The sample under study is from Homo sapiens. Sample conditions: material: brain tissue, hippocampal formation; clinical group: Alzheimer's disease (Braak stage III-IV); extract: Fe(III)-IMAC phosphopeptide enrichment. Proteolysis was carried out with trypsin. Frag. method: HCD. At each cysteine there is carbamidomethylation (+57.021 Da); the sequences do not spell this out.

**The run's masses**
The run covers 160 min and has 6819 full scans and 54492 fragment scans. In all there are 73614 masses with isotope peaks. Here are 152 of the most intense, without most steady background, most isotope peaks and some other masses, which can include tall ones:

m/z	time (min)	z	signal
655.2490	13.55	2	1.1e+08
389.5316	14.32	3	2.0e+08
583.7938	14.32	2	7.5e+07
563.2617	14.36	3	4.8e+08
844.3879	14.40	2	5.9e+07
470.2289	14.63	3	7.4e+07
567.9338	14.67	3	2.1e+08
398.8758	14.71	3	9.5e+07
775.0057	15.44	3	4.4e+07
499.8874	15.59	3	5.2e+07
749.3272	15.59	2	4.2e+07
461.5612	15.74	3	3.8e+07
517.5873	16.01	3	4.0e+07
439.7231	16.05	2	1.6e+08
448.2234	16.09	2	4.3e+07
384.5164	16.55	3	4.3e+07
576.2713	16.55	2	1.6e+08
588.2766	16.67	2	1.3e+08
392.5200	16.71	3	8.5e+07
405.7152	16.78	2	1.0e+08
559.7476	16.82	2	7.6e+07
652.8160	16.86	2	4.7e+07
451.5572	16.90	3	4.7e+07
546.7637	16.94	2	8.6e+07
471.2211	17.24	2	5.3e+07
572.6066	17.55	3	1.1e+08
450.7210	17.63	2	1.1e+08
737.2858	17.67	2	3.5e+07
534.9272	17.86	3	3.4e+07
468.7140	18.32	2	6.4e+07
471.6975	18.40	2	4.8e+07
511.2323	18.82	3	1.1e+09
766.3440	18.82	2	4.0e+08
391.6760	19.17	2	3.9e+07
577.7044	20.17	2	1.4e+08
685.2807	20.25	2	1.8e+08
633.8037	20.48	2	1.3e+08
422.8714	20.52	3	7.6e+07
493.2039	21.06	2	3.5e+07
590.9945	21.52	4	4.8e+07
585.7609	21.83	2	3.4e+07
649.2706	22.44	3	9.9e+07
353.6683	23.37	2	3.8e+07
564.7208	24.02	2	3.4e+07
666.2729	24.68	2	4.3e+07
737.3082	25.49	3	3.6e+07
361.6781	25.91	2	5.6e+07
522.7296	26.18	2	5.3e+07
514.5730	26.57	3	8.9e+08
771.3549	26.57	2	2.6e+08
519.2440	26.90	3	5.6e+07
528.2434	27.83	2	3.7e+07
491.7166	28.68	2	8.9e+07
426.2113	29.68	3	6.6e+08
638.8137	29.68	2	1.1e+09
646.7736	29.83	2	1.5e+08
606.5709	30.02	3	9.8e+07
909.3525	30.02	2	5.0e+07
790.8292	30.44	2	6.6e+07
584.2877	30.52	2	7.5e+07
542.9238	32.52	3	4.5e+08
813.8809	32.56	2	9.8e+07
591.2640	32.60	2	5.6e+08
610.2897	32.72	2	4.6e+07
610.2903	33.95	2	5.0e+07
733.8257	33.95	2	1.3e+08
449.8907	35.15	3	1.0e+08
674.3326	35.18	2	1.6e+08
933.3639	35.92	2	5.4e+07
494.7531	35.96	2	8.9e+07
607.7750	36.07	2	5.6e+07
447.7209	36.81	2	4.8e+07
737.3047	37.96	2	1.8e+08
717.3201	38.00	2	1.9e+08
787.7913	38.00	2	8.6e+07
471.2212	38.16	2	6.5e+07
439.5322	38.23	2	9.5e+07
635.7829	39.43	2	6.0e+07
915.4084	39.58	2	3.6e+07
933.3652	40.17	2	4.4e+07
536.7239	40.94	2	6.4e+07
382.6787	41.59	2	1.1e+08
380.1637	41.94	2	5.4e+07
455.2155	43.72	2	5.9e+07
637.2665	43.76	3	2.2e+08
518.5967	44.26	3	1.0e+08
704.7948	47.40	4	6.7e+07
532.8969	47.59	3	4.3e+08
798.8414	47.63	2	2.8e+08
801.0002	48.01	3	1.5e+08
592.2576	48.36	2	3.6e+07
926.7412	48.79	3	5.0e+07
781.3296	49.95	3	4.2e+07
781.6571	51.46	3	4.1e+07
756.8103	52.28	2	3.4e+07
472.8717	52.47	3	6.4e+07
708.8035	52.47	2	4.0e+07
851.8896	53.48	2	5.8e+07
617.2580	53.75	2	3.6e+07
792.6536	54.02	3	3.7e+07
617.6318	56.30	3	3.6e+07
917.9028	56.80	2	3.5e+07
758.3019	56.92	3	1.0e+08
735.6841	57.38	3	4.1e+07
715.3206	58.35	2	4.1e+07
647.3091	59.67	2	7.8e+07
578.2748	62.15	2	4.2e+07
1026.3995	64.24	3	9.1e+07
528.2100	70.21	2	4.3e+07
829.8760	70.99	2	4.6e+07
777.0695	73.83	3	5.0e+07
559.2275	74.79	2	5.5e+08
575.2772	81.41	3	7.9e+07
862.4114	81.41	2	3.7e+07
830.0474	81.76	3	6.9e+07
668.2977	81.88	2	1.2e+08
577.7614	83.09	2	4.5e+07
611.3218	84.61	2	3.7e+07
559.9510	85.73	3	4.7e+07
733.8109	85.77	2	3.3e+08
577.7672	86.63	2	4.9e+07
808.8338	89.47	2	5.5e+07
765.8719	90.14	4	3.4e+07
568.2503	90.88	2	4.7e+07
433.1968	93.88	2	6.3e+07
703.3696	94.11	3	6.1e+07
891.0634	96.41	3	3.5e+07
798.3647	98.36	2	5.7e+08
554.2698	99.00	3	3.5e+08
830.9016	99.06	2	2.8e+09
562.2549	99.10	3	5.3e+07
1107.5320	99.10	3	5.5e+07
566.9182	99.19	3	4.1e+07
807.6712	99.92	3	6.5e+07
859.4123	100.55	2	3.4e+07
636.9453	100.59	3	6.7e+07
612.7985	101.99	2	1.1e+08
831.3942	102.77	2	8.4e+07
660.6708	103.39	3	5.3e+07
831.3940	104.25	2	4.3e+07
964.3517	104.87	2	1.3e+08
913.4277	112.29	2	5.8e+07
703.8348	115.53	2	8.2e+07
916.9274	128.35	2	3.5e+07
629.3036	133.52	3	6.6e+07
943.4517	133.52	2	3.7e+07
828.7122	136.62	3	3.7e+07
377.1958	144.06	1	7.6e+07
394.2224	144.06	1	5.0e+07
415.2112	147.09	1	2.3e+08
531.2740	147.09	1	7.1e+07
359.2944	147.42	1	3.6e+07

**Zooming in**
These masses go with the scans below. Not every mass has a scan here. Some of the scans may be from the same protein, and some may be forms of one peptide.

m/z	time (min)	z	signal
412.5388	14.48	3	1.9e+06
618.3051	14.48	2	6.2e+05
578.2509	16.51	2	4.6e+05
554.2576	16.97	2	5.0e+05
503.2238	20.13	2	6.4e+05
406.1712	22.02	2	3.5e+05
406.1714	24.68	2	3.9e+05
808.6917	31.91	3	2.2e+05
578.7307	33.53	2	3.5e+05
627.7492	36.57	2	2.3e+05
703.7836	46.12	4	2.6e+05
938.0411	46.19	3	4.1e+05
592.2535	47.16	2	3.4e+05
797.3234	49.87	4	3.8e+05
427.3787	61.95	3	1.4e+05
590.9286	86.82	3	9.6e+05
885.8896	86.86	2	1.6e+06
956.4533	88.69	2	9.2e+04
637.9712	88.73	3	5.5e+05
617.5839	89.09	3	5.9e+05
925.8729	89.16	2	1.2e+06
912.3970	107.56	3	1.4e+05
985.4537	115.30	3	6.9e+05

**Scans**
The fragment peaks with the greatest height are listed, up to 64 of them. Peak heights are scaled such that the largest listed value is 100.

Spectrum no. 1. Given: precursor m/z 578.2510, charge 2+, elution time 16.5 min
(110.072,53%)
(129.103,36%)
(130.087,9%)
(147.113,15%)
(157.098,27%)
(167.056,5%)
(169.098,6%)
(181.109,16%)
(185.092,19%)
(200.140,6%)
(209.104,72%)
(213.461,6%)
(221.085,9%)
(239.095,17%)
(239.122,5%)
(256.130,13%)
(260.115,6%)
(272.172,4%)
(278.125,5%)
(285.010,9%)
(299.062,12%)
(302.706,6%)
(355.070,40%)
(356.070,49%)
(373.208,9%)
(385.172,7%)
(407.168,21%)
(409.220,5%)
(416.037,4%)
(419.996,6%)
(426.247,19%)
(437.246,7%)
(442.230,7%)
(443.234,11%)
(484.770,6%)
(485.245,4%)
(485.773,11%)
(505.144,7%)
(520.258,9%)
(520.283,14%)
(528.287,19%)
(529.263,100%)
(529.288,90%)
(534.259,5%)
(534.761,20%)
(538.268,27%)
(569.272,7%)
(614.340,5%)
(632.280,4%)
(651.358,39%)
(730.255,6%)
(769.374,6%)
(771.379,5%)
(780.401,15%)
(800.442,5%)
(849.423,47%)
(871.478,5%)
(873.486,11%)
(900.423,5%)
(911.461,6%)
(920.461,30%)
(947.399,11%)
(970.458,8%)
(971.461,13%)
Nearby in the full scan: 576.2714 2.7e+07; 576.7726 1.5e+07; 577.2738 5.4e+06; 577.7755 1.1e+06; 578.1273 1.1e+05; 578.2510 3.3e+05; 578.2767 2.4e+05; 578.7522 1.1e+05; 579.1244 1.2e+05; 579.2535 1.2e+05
Candidate sequences:
#1 HAS(+79.97)EPQPGPR - secure
Protein: Disks large-associated protein 3 (DLGAP3, O95886)
Assigned peaks: {"529.263": "precursor-H3PO4++", "209.104": "b2", "110.072": "imm H", "849.423": "y8-H3PO4", "651.358": "y6", "920.461": "y9-H3PO4", "407.168": "b4-H3PO4", "426.247": "y4", "181.109": "a2", "780.401": "y7", "947.399": "y8", "505.144": "b4", "730.255": "b6", "278.125": "b3-H3PO4", "409.220": "y4-NH3", "272.172": "y2", "632.280": "b6-H3PO4"}

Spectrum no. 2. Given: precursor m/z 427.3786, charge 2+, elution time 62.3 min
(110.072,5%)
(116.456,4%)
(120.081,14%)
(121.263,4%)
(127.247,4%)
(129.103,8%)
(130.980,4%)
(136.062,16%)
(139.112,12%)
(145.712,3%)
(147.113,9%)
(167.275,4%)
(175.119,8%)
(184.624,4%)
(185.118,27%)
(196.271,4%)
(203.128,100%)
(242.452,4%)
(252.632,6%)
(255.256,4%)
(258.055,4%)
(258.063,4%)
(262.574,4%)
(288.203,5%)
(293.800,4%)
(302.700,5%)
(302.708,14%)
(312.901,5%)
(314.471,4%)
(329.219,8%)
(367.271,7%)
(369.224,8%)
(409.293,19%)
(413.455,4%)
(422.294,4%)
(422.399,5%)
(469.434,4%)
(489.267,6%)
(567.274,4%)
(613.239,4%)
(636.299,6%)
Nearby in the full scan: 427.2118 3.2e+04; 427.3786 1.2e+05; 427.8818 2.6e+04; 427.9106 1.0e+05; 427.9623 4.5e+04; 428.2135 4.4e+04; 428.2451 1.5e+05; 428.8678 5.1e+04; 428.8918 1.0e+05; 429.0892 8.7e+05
Candidate sequences: no reliable match

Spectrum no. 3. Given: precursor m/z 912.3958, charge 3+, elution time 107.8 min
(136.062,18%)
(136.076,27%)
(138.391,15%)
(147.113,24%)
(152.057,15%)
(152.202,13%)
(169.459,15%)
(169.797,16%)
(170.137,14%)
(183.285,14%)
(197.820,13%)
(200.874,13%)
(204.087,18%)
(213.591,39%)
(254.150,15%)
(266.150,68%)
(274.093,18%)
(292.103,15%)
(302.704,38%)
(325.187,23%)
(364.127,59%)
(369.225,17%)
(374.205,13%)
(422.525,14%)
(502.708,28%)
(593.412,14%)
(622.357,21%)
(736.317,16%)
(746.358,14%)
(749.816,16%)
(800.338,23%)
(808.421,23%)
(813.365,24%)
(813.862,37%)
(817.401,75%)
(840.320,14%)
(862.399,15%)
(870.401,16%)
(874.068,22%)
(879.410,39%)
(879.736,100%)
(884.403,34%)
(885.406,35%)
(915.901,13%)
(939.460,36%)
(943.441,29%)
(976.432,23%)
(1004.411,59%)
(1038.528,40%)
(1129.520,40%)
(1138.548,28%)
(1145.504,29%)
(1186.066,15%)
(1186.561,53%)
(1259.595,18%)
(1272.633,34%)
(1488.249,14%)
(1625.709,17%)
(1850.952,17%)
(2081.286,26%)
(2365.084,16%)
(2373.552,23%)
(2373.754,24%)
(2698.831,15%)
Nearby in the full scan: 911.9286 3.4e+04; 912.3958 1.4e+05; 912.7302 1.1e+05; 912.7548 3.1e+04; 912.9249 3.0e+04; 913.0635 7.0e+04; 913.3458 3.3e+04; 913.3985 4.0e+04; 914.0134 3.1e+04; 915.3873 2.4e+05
Candidate sequences:
#1 HDEESHS(+79.97)LSPPGENTVMADSFQIK - outside chance
#2 HDEESHSLS(+79.97)PPGENTVMADSFQIK - outside chance
#3 HDEES(+79.97)HSLSPPGENTVMADSFQIK - outside chance
Protein: Calmin (CLMN, Q96JQ2)
Assigned peaks, assuming the first: {"879.736": "precursor-H3PO4+++", "817.401": "y15++", "1004.411": "b9-H3PO4", "364.127": "b3-H2O", "1038.528": "y9", "939.460": "y8", "502.708": "b9-H3PO4++", "147.113": "y1", "808.421": "y7", "800.338": "b15-H3PO4++", "622.357": "y5", "749.816": "b14-H3PO4++", "840.320": "b15-H2O++"}

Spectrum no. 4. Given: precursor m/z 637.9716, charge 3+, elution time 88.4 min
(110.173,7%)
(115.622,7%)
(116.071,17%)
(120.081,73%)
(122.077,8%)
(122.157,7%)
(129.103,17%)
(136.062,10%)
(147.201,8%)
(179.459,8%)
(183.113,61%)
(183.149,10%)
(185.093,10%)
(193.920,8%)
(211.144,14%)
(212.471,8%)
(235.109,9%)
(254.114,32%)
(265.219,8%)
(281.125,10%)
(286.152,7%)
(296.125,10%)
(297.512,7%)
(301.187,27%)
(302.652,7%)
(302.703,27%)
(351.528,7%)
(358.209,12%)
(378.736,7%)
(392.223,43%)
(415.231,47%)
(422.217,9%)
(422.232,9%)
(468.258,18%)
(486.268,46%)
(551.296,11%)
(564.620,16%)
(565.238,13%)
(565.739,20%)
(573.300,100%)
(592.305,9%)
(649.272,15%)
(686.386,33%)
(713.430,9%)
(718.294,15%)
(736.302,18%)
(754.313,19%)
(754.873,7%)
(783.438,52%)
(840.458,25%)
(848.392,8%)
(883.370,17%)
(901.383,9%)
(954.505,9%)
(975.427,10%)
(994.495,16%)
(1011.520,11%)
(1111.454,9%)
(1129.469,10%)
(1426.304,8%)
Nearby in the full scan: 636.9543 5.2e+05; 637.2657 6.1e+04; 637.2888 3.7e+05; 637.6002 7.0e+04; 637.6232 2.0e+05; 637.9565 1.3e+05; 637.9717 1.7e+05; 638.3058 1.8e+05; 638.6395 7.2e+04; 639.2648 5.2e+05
Candidate sequences:
#1 RES(+79.97)LTSFGNGPLSAGGPGK - secure
Protein: Inositol 1,4,5-trisphosphate-gated calcium channel ITPR1 (ITPR1, Q14643)
Assigned peaks: {"573.300": "y7", "120.081": "imm F", "783.438": "y9", "415.231": "y5", "486.268": "y6", "392.223": "y9++", "686.386": "y8", "301.187": "y3", "840.458": "y10", "754.313": "b6", "736.302": "b6-H2O", "468.258": "b4-H3PO4", "883.370": "b7-H2O", "129.103": "y1-H2O", "994.495": "y12-NH3", "649.272": "b5-H2O", "211.144": "int. PL", "565.238": "b10++", "358.209": "y4", "1011.520": "y12", "1129.469": "b10", "183.149": "int. PL-CO", "901.383": "b7", "235.109": "int. SF", "1111.454": "b10-H2O", "954.505": "y11", "286.152": "b2"}

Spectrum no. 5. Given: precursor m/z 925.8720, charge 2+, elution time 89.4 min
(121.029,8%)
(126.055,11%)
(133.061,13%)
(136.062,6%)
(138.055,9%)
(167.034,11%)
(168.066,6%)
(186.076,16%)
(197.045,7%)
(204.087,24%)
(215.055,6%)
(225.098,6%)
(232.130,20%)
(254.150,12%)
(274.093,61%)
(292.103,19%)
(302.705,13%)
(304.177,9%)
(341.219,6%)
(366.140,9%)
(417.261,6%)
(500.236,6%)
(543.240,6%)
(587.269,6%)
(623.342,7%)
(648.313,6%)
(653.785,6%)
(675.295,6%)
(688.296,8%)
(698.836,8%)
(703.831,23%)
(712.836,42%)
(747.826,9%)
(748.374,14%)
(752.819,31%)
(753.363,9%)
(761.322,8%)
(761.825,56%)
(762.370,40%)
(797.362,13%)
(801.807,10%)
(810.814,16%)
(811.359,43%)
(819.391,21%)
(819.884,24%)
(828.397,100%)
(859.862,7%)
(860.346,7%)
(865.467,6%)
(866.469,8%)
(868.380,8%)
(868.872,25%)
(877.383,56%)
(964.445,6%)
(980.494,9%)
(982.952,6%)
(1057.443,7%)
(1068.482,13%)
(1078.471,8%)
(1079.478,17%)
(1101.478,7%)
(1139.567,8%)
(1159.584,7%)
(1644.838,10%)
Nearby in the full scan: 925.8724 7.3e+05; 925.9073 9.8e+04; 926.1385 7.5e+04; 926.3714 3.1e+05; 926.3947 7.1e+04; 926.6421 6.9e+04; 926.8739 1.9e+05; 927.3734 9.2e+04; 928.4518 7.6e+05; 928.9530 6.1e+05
Candidate sequences:
#1 FRIS(+79.97)HELDSAS(+79.97)SEVN - outside chance
#2 FRIS(+79.97)HELDS(+79.97)ASSEVN - outside chance
#3 FRIS(+79.97)HELDSASS(+79.97)EVN - outside chance
Protein: Osteopontin (SPP1, P10451)
Assigned peaks, assuming the first: {"232.130": "y2", "133.061": "y1", "980.494": "b8-H3PO4", "304.177": "b2", "761.322": "b13-H3PO4++", "1078.471": "b8", "623.342": "b5-H3PO4", "865.467": "b7-H3PO4", "417.261": "b3", "675.295": "y7-H3PO4"}

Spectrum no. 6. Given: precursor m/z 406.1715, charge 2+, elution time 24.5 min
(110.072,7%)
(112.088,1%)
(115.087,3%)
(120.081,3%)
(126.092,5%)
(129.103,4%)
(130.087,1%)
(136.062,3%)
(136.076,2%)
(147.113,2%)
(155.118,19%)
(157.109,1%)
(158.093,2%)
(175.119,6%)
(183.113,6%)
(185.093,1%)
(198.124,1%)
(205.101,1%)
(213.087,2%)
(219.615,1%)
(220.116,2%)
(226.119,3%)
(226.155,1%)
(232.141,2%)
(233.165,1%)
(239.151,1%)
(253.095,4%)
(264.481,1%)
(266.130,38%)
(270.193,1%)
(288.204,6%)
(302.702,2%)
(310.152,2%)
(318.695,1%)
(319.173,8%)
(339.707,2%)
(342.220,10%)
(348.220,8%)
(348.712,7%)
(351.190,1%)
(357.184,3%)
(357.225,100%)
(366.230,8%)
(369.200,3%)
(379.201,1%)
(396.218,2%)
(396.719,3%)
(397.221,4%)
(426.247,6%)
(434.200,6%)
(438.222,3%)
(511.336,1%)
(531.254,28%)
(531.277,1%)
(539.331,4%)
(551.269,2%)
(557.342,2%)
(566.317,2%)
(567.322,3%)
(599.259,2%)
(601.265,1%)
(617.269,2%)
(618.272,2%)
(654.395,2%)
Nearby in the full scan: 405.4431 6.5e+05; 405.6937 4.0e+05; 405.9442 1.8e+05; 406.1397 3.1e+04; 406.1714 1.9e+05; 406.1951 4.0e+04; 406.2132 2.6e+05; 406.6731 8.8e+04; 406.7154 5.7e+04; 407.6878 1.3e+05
Candidate sequences:
#1 S(+79.97)LPDSGR - secure
Protein: Disks large-associated protein 3 (DLGAP3, O95886)
Assigned peaks: {"266.130": "y5++", "531.254": "y5", "319.173": "y3", "434.200": "y4", "175.119": "y1", "183.113": "b2-H3PO4", "253.095": "a2", "357.184": "precursor-H3PO4++", "158.093": "y1-NH3", "232.141": "y2", "112.088": "imm R-NH3", "157.109": "y1-H2O"}

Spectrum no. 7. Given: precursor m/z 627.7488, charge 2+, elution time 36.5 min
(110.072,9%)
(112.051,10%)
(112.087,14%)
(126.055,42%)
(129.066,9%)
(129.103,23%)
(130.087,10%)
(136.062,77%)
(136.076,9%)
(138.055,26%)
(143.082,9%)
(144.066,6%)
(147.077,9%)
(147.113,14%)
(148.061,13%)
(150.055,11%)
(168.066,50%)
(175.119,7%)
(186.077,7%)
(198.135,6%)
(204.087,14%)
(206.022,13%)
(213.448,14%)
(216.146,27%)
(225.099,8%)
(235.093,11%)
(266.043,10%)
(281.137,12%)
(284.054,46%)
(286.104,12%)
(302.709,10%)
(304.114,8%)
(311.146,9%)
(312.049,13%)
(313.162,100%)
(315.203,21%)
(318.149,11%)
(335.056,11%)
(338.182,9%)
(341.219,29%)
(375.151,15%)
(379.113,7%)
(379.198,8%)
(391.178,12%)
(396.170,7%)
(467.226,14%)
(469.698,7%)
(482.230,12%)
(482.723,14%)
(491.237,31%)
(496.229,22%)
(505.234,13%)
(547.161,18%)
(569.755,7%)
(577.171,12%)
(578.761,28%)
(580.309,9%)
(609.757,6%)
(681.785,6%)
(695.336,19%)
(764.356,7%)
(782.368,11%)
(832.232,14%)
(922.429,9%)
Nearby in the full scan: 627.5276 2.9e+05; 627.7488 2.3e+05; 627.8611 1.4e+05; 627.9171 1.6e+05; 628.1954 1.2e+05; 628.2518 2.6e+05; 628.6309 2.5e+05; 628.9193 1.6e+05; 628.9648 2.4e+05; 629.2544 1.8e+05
Candidate sequences:
#1 ISHELDSAS(+79.97)SE - probable
Protein: Osteopontin (SPP1, P10451)
Assigned peaks: {"578.761": "precursor-H3PO4++", "695.336": "b6", "375.151": "y4-H3PO4", "467.226": "b4", "505.234": "b10-H3PO4++", "148.061": "y1", "235.093": "y2", "782.368": "b7", "580.309": "b5", "338.182": "b3", "110.072": "imm H", "922.429": "b9-H3PO4", "304.114": "y3-H3PO4", "764.356": "b7-H2O"}

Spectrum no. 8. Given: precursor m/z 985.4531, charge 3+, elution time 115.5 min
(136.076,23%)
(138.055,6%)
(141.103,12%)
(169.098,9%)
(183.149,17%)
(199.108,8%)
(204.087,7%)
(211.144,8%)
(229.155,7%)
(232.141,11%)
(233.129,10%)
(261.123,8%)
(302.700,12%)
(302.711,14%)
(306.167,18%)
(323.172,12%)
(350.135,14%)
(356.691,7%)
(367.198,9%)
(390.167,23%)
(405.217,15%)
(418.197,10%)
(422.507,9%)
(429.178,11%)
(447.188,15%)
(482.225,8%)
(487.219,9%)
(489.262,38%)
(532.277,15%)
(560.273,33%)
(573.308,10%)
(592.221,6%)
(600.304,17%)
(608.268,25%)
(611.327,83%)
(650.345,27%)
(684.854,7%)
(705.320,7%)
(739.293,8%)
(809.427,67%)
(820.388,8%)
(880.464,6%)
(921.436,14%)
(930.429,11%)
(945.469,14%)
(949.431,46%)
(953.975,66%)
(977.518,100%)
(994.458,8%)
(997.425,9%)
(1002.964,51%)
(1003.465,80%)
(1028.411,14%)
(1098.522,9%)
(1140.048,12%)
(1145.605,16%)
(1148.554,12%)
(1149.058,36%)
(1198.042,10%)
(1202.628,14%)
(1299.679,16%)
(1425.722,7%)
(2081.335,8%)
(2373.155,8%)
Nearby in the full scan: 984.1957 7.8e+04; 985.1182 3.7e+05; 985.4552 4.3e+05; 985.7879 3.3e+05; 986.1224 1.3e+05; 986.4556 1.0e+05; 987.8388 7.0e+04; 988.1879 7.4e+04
Candidate sequences:
#1 EGYPLPYEPPATDGS(+79.97)PGPAPAPTPGPGAGR as its M+1 isotope - secure
Protein: Disks large-associated protein 3 (DLGAP3, O95886)
Assigned peaks: {"977.518": "y11", "611.327": "y7", "1003.465": "y22++ 13C", "809.427": "y9", "953.975": "y22-H3PO4++", "1002.964": "y22++", "949.431": "b8", "489.262": "y11++", "1149.058": "y25-H3PO4++ 13C", "560.273": "b5", "650.345": "y15++", "136.076": "imm Y", "390.167": "int. PYE", "306.167": "y7++", "600.304": "int. PLPYE", "183.149": "int. PL-CO", "1299.679": "y15", "1145.605": "y13", "532.277": "a5", "405.217": "y9++", "447.188": "b4", "1202.628": "y14", "921.436": "a8", "350.135": "b3", "1148.554": "y25-H3PO4++", "141.103": "int. PA-CO", "323.172": "int. PGPA", "232.141": "y2", "429.178": "b4-H2O", "573.308": "y13++", "233.129": "int. YP-CO", "169.098": "int. PA", "367.198": "int. PPAT", "487.219": "int. PYEP", "820.388": "b7", "199.108": "int. PT", "994.458": "y22-NH3++", "482.225": "int. PPATD", "211.144": "int. PL", "261.123": "int. YP", "1425.722": "y17-H3PO4", "684.854": "y16-H3PO4++", "356.691": "y8++", "880.464": "y10"}

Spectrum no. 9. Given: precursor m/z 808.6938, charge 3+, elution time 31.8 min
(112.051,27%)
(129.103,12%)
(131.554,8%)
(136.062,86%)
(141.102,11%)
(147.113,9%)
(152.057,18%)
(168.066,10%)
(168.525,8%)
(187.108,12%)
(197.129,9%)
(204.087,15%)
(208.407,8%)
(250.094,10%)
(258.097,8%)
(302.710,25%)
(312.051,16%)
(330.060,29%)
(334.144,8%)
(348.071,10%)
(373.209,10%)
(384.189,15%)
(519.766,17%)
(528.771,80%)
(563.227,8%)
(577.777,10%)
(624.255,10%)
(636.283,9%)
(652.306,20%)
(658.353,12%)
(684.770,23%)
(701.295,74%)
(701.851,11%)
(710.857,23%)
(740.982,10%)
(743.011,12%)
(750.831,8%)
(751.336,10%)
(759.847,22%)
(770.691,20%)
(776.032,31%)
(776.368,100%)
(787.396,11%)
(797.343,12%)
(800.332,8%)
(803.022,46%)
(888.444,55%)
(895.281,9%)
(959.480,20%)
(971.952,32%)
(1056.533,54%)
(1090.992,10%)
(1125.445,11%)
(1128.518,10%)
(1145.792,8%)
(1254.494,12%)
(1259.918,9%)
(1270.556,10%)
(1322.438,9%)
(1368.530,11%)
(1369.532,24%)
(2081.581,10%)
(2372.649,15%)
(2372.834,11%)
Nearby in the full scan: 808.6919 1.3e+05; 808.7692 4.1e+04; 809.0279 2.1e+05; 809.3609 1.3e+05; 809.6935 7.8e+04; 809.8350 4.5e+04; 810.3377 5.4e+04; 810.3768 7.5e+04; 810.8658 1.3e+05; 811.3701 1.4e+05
Candidate sequences:
#1 VSQS(+79.97)PSKDSEENPATEERPEK - probable
Protein: Syntaxin-18 (STX18, Q9P2W9)
Assigned peaks: {"528.771": "y9++", "888.444": "y7", "1056.533": "y9", "803.022": "precursor-NH3+++", "971.952": "y17++", "776.032": "precursor-H3PO4+++", "684.770": "b12++", "959.480": "y8", "519.766": "y9-H2O++", "384.189": "b4-H3PO4", "1254.494": "b11", "658.353": "y5", "129.103": "y1-H2O", "187.108": "b2", "1368.530": "b12", "787.396": "y6", "1125.445": "b10", "1270.556": "b12-H3PO4", "373.209": "y3", "147.113": "y1", "563.227": "b10++"}

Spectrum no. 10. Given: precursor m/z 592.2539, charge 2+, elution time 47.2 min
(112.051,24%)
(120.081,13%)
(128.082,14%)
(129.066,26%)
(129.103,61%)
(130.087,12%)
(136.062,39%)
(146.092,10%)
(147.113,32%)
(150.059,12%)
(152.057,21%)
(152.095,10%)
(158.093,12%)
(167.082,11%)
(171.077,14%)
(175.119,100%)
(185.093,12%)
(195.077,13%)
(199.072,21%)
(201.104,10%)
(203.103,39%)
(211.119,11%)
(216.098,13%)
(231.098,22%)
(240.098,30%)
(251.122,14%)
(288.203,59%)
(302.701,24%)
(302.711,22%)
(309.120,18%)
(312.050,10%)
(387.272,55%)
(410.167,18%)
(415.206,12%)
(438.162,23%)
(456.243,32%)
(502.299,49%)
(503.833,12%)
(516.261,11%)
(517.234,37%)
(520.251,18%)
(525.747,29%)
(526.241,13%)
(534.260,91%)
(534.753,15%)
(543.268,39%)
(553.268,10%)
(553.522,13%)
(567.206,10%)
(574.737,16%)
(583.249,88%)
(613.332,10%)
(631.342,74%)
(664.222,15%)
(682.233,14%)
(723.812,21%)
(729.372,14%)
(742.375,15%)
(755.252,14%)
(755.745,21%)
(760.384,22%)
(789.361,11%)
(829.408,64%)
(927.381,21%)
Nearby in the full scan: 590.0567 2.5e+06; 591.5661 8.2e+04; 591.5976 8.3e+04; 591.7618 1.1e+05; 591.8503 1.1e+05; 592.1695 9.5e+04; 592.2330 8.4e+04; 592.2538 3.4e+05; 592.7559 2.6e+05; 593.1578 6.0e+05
Candidate sequences:
#1 QQS(+79.97)EEDVLR - secure
Protein: CUGBP Elav-like family member 5 (CELF5, Q8N6W0)
Assigned peaks: {"175.119": "y1", "583.249": "precursor-H2O++", "631.342": "y5", "829.408": "y7-H3PO4", "288.203": "y2", "387.272": "y3", "502.299": "y4", "543.268": "precursor-H3PO4++", "240.098": "b2-NH3", "760.384": "y6", "927.381": "y7", "742.375": "y6-H2O", "415.206": "y7-H3PO4++", "158.093": "y1-NH3", "613.332": "y5-H2O"}

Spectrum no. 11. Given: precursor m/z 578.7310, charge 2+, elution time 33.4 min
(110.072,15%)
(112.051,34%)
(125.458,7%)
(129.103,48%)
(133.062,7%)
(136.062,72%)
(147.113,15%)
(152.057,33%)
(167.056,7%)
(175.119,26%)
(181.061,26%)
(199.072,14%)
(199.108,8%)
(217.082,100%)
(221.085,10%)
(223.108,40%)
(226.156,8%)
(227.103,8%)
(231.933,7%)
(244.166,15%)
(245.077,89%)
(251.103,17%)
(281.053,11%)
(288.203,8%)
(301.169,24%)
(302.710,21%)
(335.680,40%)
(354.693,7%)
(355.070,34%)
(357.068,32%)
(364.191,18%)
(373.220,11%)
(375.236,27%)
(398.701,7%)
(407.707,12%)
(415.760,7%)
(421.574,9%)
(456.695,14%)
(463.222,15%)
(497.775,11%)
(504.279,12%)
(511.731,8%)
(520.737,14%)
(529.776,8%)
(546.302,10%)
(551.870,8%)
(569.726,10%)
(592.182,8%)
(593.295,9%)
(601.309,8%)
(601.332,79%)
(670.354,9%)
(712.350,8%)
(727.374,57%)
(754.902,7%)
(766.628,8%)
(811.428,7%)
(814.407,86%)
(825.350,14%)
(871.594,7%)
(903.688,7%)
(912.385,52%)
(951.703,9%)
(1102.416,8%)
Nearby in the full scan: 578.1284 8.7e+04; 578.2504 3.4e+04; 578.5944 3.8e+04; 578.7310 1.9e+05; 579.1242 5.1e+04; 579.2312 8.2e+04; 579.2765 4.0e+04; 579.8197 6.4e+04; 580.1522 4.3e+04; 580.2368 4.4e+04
Candidate sequences:
#1 DESGS(+79.97)PESIR - secure
Protein: Ribosomal protein S6 kinase alpha-2 (RPS6KA2, Q15349)
Assigned peaks: {"217.082": "a2", "245.077": "b2", "814.407": "y8-H3PO4", "601.332": "y5", "727.374": "y7-H3PO4", "912.385": "y8", "335.680": "y6-H3PO4++", "375.236": "y3", "175.119": "y1", "301.169": "y5++", "364.191": "y7-H3PO4++", "825.350": "y7", "456.695": "y8++", "407.707": "y8-H3PO4++", "504.279": "y4", "569.726": "precursor-H2O++", "670.354": "y6-H3PO4", "199.108": "int. PE-CO", "288.203": "y2", "227.103": "int. PE"}

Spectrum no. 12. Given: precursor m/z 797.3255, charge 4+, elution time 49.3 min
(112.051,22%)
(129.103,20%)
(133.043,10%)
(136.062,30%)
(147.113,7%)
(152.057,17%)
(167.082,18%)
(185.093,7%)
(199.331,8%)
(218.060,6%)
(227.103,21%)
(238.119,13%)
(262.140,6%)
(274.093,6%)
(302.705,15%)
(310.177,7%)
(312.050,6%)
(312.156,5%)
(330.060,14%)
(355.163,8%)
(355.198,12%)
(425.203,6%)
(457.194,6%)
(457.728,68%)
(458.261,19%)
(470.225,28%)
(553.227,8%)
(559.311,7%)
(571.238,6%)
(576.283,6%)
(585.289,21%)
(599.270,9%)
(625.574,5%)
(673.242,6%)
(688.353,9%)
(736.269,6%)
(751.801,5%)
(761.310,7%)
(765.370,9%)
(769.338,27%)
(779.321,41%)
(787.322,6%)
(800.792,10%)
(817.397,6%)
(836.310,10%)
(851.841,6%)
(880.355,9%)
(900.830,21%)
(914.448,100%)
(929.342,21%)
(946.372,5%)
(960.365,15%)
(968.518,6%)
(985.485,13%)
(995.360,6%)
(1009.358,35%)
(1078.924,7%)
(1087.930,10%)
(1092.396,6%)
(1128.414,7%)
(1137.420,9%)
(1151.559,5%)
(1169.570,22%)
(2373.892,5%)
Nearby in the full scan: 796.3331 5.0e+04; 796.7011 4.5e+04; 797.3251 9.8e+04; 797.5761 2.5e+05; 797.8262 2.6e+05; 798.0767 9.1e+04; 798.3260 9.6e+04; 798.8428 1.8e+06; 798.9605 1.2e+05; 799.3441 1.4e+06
Candidate sequences:
#1 MDKHEPHQDS(+79.97)GEEAEGCPSAPEETPVDK - secure
Protein: Calmin (CLMN, Q96JQ2)
Assigned peaks: {"914.448": "y8", "457.728": "y8++", "1009.358": "b17++", "1169.570": "y11", "929.342": "b16++", "585.289": "y11++", "227.103": "int. EP", "900.830": "b15++", "129.103": "y1-H2O", "458.261": "y4", "167.082": "int. PS-H2O", "960.365": "b17-H3PO4++", "985.485": "y9", "1087.930": "b20-H3PO4++", "800.792": "b13++", "836.310": "b14++", "133.043": "imm C(cam)", "688.353": "y6", "880.355": "b16-H3PO4++", "1128.414": "b20-NH3++", "147.113": "y1", "559.311": "y5", "185.093": "int. PS", "576.283": "y11-H2O++", "457.194": "int. PEET", "218.060": "int. GC", "673.242": "b17+++", "851.841": "b15-H3PO4++", "817.397": "y7", "262.140": "y2", "787.322": "b14-H3PO4++", "736.269": "b12++", "1092.396": "b19-H2O++", "751.801": "b13-H3PO4++", "312.156": "int. PVD", "1151.559": "y11-H2O"}

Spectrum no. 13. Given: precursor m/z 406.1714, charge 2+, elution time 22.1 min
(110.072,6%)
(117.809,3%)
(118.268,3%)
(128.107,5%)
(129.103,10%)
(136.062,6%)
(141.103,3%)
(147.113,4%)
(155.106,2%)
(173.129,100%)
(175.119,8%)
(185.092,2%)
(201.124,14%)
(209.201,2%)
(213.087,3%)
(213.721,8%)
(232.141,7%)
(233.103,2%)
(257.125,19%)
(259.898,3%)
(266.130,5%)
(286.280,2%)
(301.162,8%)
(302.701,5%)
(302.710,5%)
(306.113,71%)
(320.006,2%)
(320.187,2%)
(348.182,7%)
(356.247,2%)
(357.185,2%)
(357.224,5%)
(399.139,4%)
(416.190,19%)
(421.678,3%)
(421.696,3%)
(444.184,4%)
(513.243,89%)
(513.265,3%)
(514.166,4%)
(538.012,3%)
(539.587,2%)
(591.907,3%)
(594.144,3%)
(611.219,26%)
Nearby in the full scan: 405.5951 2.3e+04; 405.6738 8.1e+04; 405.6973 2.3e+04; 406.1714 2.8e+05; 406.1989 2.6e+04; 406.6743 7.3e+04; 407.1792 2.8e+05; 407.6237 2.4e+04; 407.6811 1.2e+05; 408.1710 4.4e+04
Candidate sequences:
#1 SLPDS(+79.97)GR - secure
Protein: Disks large-associated protein 3 (DLGAP3, O95886)
Assigned peaks: {"173.129": "a2", "513.243": "y5-H3PO4", "306.113": "y5++", "611.219": "y5", "257.125": "y5-H3PO4++", "416.190": "y4-H3PO4", "201.124": "b2", "175.119": "y1", "301.162": "y3-H3PO4", "232.141": "y2", "514.166": "y4", "399.139": "y3", "213.087": "int. PD", "185.092": "int. PD-CO", "357.185": "precursor-H3PO4++"}

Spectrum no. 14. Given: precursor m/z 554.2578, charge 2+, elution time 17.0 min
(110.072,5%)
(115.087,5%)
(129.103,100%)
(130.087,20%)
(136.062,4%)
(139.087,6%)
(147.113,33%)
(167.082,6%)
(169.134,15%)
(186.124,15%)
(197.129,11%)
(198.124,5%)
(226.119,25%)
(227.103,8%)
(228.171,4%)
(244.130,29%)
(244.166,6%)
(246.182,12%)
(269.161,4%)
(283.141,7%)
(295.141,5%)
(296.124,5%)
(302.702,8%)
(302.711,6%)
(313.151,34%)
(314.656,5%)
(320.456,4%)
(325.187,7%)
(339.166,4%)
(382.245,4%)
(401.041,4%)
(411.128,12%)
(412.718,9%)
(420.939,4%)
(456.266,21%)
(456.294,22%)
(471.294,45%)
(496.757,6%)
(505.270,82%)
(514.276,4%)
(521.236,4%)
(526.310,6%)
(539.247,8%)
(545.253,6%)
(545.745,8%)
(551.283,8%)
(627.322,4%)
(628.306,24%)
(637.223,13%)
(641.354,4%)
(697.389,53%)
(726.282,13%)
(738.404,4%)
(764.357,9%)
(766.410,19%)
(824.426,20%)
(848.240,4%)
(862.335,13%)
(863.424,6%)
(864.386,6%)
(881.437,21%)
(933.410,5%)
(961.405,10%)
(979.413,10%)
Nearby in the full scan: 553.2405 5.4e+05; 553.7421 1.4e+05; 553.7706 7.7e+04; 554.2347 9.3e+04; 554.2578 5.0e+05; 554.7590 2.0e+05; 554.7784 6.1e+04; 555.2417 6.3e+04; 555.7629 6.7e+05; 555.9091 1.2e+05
Candidate sequences:
#1 KDS(+79.97)PEPQVK - secure
Protein: Calmin (CLMN, Q96JQ2)
Assigned peaks: {"129.103": "y1-H2O", "505.270": "precursor-H3PO4++", "697.389": "y6", "471.294": "y4", "313.151": "b3-H3PO4", "147.113": "y1", "244.130": "b2", "226.119": "b2-H2O", "881.437": "y8-H3PO4", "130.087": "y1-NH3", "766.410": "y7-H3PO4", "637.223": "b5", "862.335": "b7", "411.128": "b3", "246.182": "y2", "979.413": "y8", "961.405": "b8", "764.357": "b7-H3PO4", "539.247": "b5-H3PO4", "227.103": "b2-NH3", "545.745": "precursor-NH3++", "551.283": "int. PEPQV", "325.187": "int. PQV", "863.424": "b8-H3PO4", "545.253": "precursor-H2O++", "864.386": "y7", "933.410": "a8", "228.171": "y2-H2O"}

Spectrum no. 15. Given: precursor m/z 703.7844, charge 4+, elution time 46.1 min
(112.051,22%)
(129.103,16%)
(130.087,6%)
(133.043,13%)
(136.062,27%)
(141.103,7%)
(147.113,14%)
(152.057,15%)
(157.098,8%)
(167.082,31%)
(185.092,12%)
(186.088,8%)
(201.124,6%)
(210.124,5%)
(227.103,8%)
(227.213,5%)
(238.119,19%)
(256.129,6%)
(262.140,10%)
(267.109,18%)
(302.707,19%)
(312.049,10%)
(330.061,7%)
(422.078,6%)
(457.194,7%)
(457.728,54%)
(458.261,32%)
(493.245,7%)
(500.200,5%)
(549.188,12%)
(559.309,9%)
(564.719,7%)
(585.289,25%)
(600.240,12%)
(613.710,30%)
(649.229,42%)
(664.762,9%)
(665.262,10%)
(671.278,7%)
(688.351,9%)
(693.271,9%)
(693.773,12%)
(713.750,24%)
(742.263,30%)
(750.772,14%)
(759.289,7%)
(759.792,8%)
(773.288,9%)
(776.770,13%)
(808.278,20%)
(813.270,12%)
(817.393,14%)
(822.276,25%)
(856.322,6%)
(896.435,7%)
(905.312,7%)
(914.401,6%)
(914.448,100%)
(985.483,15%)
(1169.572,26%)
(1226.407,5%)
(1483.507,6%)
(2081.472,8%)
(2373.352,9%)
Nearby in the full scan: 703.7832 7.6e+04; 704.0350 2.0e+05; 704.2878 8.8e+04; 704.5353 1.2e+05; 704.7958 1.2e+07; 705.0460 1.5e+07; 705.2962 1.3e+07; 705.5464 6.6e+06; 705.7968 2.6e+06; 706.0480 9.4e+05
Relative to scan 12, the neutral mass is about 374.16 Da lighter. The peaks in common include scan 12's y5, y6, y7, y8, y8++, y9, y11 and y11++. Shifted by that mass, divided by the ion's charge: that scan's b12++ to 549.188 (b9++ here), b13++ to 613.710 (b10++ here), b14++ to 649.229 (b11++ here), b15++ to 713.750 (b12++ here), b16++ to 742.263 (b13++ here).
Candidate sequences:
#1 HEPHQDS(+79.97)GEEAEGCPSAPEETPVDK - secure
Protein: Calmin (CLMN, Q96JQ2)
Assigned peaks: {"914.448": "y8", "457.728": "y8++", "649.229": "b11++", "458.261": "y4", "167.082": "int. PS-H2O", "613.710": "b10++", "742.263": "b13++", "1169.572": "y11", "585.289": "y11++", "822.276": "b14++", "713.750": "b12++", "238.119": "int. PSA-H2O", "267.109": "b2", "129.103": "y1-H2O", "985.483": "y9", "817.393": "y7", "147.113": "y1", "133.043": "imm C(cam)", "600.240": "b11-H3PO4++", "549.188": "b9++", "693.773": "b13-H3PO4++ 13C", "185.092": "int. PS", "813.270": "b14-H2O++", "262.140": "y2", "665.262": "b12-H3PO4++ 13C", "688.351": "y6", "773.288": "b14-H3PO4++", "693.271": "b13-H3PO4++", "664.762": "b12-H3PO4++", "559.309": "y5", "227.103": "int. EP", "157.098": "int. PS-CO", "493.245": "y9++", "896.435": "y8-H2O", "457.194": "int. PEET", "905.312": "b16-H2O++", "564.719": "b10-H3PO4++", "1483.507": "b13", "130.087": "y1-NH3", "256.129": "int. PSA", "1226.407": "b10", "500.200": "b9-H3PO4++"}

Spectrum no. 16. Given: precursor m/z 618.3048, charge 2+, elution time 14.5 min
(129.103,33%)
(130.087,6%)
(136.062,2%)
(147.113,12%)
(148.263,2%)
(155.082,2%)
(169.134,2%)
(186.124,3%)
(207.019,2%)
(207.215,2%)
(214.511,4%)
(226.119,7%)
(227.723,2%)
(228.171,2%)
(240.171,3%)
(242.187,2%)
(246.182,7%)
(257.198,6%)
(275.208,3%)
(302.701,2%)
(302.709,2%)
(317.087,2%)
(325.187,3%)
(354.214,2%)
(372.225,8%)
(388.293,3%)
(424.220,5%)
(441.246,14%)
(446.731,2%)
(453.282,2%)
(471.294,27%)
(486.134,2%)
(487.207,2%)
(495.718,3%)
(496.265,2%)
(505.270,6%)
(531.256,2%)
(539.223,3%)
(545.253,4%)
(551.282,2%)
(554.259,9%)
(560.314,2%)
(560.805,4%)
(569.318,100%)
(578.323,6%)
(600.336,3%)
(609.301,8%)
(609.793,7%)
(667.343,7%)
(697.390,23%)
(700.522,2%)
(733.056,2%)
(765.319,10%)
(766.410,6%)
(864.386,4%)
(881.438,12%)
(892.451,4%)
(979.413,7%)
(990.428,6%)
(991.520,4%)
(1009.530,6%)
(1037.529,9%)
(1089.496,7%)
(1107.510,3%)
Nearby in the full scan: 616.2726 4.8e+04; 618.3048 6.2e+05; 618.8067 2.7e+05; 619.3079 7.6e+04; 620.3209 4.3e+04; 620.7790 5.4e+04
Against scan 14, this peptide measures about 128.09 Da heavier. The peaks in common include scan 14's y1, y2, y4, y6, y7 and y8. Moved by the same mass: that scan's b2 to 372.225 (b3 here), b3 to 539.223 (b4 here), b5 to 765.319 (b6 here), b7 to 990.428 (b8 here), b8 to 1089.496 (b9 here).
Candidate sequences:
#1 KKDS(+79.97)PEPQVK - secure
Protein: Calmin (CLMN, Q96JQ2)
Assigned peaks: {"569.318": "precursor-H3PO4++", "129.103": "y1-H2O", "471.294": "y4", "697.390": "y6", "441.246": "b4-H3PO4", "147.113": "y1", "881.438": "y8-H3PO4", "765.319": "b6", "554.259": "y9++", "609.301": "precursor-H2O++", "372.225": "b3", "226.119": "int. PQ", "667.343": "b6-H3PO4", "979.413": "y8", "609.793": "precursor-NH3++", "1089.496": "b9", "246.182": "y2", "130.087": "y1-NH3", "1009.530": "y9-H3PO4", "990.428": "b8", "257.198": "b2", "766.410": "y7-H3PO4", "505.270": "y9-H3PO4++", "991.520": "b9-H3PO4", "892.451": "b8-H3PO4", "545.253": "b9++", "864.386": "y7", "1107.510": "y9", "539.223": "b4", "240.171": "b2-NH3", "495.718": "b8++", "600.336": "y5", "325.187": "int. PQV", "453.282": "y4-H2O", "551.282": "int. PEPQV", "354.214": "b3-H2O", "496.265": "b9-H3PO4++", "487.207": "b8-NH3++", "228.171": "y2-H2O", "446.731": "b8-H3PO4++"}

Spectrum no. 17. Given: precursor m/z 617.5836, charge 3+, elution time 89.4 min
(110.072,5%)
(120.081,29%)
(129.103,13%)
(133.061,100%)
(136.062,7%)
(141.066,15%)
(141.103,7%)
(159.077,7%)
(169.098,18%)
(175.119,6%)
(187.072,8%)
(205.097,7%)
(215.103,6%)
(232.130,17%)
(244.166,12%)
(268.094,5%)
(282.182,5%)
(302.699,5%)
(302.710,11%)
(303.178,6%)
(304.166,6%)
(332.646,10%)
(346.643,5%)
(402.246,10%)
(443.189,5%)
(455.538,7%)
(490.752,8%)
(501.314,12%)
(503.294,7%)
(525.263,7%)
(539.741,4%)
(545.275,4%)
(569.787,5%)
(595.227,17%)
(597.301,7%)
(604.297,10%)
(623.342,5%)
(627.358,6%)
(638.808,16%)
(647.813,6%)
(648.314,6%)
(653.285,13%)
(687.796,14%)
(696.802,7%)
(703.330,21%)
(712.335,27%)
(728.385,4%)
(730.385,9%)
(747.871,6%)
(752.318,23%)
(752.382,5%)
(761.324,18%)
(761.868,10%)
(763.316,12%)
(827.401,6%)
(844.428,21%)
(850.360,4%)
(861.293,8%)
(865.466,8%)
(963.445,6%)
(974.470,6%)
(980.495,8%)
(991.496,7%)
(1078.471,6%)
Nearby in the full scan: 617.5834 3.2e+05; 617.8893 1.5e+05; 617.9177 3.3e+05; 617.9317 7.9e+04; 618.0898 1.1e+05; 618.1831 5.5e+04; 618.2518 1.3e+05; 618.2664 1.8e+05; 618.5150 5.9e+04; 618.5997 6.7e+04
Candidate sequences:
#1 FRIS(+79.97)HELDSAS(+79.97)SEVN - probable
#2 FRIS(+79.97)HELDS(+79.97)ASSEVN - outside chance
#3 FRIS(+79.97)HELDSASS(+79.97)EVN - outside chance
Protein: Osteopontin (SPP1, P10451)
Assigned peaks, assuming the first: {"133.061": "y1", "120.081": "imm F", "761.324": "b13-H3PO4++", "232.130": "y2", "653.285": "b11-H3PO4++", "980.495": "b8-H3PO4", "490.752": "b8-H3PO4++", "865.466": "b7-H3PO4", "696.802": "b12-H3PO4++", "1078.471": "b8", "963.445": "b7", "215.103": "y2-NH3", "569.787": "b10-H3PO4++", "623.342": "b5-H3PO4", "752.382": "b6-H3PO4", "110.072": "imm H", "539.741": "b8++", "850.360": "b6"}

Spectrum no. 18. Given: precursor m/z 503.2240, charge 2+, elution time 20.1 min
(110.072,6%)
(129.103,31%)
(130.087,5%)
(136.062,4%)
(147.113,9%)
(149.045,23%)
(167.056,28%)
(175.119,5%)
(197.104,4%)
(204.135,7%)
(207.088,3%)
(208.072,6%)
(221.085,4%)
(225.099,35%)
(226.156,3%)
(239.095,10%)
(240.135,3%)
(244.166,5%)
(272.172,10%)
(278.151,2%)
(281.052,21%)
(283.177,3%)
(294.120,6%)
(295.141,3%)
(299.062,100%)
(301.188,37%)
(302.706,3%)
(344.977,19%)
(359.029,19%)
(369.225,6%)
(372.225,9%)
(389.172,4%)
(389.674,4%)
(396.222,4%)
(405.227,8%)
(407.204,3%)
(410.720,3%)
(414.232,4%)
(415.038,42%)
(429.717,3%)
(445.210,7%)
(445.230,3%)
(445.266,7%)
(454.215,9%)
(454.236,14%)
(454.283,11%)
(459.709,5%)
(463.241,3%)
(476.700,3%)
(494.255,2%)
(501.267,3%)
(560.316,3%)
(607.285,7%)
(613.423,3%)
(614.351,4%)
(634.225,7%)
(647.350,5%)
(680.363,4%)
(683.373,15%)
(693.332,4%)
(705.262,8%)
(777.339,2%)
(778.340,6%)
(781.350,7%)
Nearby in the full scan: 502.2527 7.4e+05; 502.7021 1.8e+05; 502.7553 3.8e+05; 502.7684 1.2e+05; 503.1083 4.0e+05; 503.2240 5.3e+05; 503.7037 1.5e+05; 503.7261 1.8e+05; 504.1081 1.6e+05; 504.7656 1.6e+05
Candidate sequences:
#1 SHS(+79.97)LEAPGK - secure
Protein: Disks large-associated protein 3 (DLGAP3, O95886)
Assigned peaks: {"301.188": "y3", "225.099": "b2", "129.103": "y1-H2O", "683.373": "y7-H3PO4", "454.236": "precursor-H3PO4++", "372.225": "y4", "147.113": "y1", "705.262": "b6", "781.350": "y7", "607.285": "b6-H3PO4", "634.225": "b5", "204.135": "y2", "294.120": "b3-H3PO4", "110.072": "imm H", "459.709": "y8++", "130.087": "y1-NH3", "614.351": "y6", "197.104": "a2", "410.720": "y8-H3PO4++", "283.177": "y3-H2O", "407.204": "b4-H3PO4", "207.088": "b2-H2O", "501.267": "y5"}

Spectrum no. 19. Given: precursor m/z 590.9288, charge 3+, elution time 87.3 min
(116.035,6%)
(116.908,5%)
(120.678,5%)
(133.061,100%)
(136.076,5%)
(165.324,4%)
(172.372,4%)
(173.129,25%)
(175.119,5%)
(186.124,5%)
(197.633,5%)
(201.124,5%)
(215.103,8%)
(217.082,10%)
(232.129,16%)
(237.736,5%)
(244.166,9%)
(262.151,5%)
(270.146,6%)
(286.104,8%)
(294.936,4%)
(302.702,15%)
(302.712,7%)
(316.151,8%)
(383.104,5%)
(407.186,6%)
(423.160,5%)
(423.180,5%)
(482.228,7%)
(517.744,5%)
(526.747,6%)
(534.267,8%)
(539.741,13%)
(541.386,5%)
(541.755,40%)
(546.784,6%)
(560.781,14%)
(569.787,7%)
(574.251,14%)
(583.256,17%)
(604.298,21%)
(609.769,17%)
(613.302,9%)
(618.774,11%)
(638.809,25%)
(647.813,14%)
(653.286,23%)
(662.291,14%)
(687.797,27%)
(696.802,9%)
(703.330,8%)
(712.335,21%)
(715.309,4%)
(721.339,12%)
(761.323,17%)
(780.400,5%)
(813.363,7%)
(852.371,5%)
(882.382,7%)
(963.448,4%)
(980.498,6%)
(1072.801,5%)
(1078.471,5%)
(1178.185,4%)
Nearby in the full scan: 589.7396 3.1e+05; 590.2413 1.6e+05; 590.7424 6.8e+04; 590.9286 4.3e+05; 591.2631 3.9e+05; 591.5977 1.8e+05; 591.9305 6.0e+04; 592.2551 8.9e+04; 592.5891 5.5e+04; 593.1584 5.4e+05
Relative to scan 17, the neutral mass is about 79.96 Da lighter. Recurring here: that scan's b7, b8, b8++, y1 and y2.
Candidate sequences:
#1 FRIS(+79.97)HELDSASSEVN - secure
Protein: Osteopontin (SPP1, P10451)
Assigned peaks: {"133.061": "y1", "653.286": "b11-H2O++", "609.769": "b10-H2O++", "583.256": "b9++", "761.323": "b13-H2O++", "232.129": "y2", "662.291": "b11++", "574.251": "b9-H2O++", "539.741": "b8++", "721.339": "b13-H3PO4++", "618.774": "b10++", "217.082": "int. SE", "613.302": "b11-H3PO4++", "696.802": "b12-H2O++", "534.267": "b9-H3PO4++", "215.103": "y2-NH3", "316.151": "int. LDS", "569.787": "b10-H3PO4++", "482.228": "b7++", "116.035": "y1-NH3", "980.498": "b8-H3PO4", "1078.471": "b8", "963.448": "b7"}

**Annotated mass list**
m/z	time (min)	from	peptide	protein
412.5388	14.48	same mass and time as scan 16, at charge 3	KKDS(+79.97)PEPQVK	CLMN
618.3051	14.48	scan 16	KKDS(+79.97)PEPQVK	CLMN
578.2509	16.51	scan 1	HAS(+79.97)EPQPGPR	DLGAP3
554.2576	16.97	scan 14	KDS(+79.97)PEPQVK	CLMN
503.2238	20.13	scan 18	SHS(+79.97)LEAPGK	DLGAP3
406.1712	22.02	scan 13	SLPDS(+79.97)GR	DLGAP3
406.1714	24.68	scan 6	S(+79.97)LPDSGR	DLGAP3
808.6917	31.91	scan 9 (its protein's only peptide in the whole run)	VSQS(+79.97)PSKDSEENPATEERPEK	STX18 (rests on one peptide)
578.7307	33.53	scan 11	DESGS(+79.97)PESIR	RPS6KA2
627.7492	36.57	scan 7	ISHELDSAS(+79.97)SE	SPP1
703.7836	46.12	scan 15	HEPHQDS(+79.97)GEEAEGCPSAPEETPVDK	CLMN
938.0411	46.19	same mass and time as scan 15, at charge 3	HEPHQDS(+79.97)GEEAEGCPSAPEETPVDK	CLMN
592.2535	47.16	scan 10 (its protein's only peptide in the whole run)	QQS(+79.97)EEDVLR	CELF5 (rests on one peptide)
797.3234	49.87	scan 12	MDKHEPHQDS(+79.97)GEEAEGCPSAPEETPVDK	CLMN
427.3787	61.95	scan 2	no label	-
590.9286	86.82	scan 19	FRIS(+79.97)HELDSASSEVN	SPP1
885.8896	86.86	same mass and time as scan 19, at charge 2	FRIS(+79.97)HELDSASSEVN	SPP1
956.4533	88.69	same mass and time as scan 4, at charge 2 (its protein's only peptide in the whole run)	RES(+79.97)LTSFGNGPLSAGGPGK	ITPR1 (rests on one peptide)
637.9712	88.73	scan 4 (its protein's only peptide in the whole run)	RES(+79.97)LTSFGNGPLSAGGPGK	ITPR1 (rests on one peptide)
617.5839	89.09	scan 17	FRIS(+79.97)HELDSAS(+79.97)SEVN (site uncertain)	SPP1
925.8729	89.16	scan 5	FRIS(+79.97)HELDSAS(+79.97)SEVN (site uncertain)	SPP1
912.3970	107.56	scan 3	HDEESHS(+79.97)LSPPGENTVMADSFQIK (site uncertain)	CLMN
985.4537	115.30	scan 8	EGYPLPYEPPATDGS(+79.97)PGPAPAPTPGPGAGR as its M+1 isotope	DLGAP3

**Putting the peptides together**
- Scans 1, 6, 8, 13 and 18: 4 peptides of Disks large-associated protein 3 (DLGAP3, O95886). These scans cover residues 184-192, 712-721, 741-770 and 781-787 of its 979 residues.
- Scans 3, 12, 14, 15 and 16: 5 peptides of Calmin (CLMN, Q96JQ2). These scans cover residues 518-541 and 616-653 of its 1002 residues.
- Scans 5, 7, 17 and 19: 2 peptides of Osteopontin (SPP1, P10451). These scans cover residues 300-314 of its 314 residues.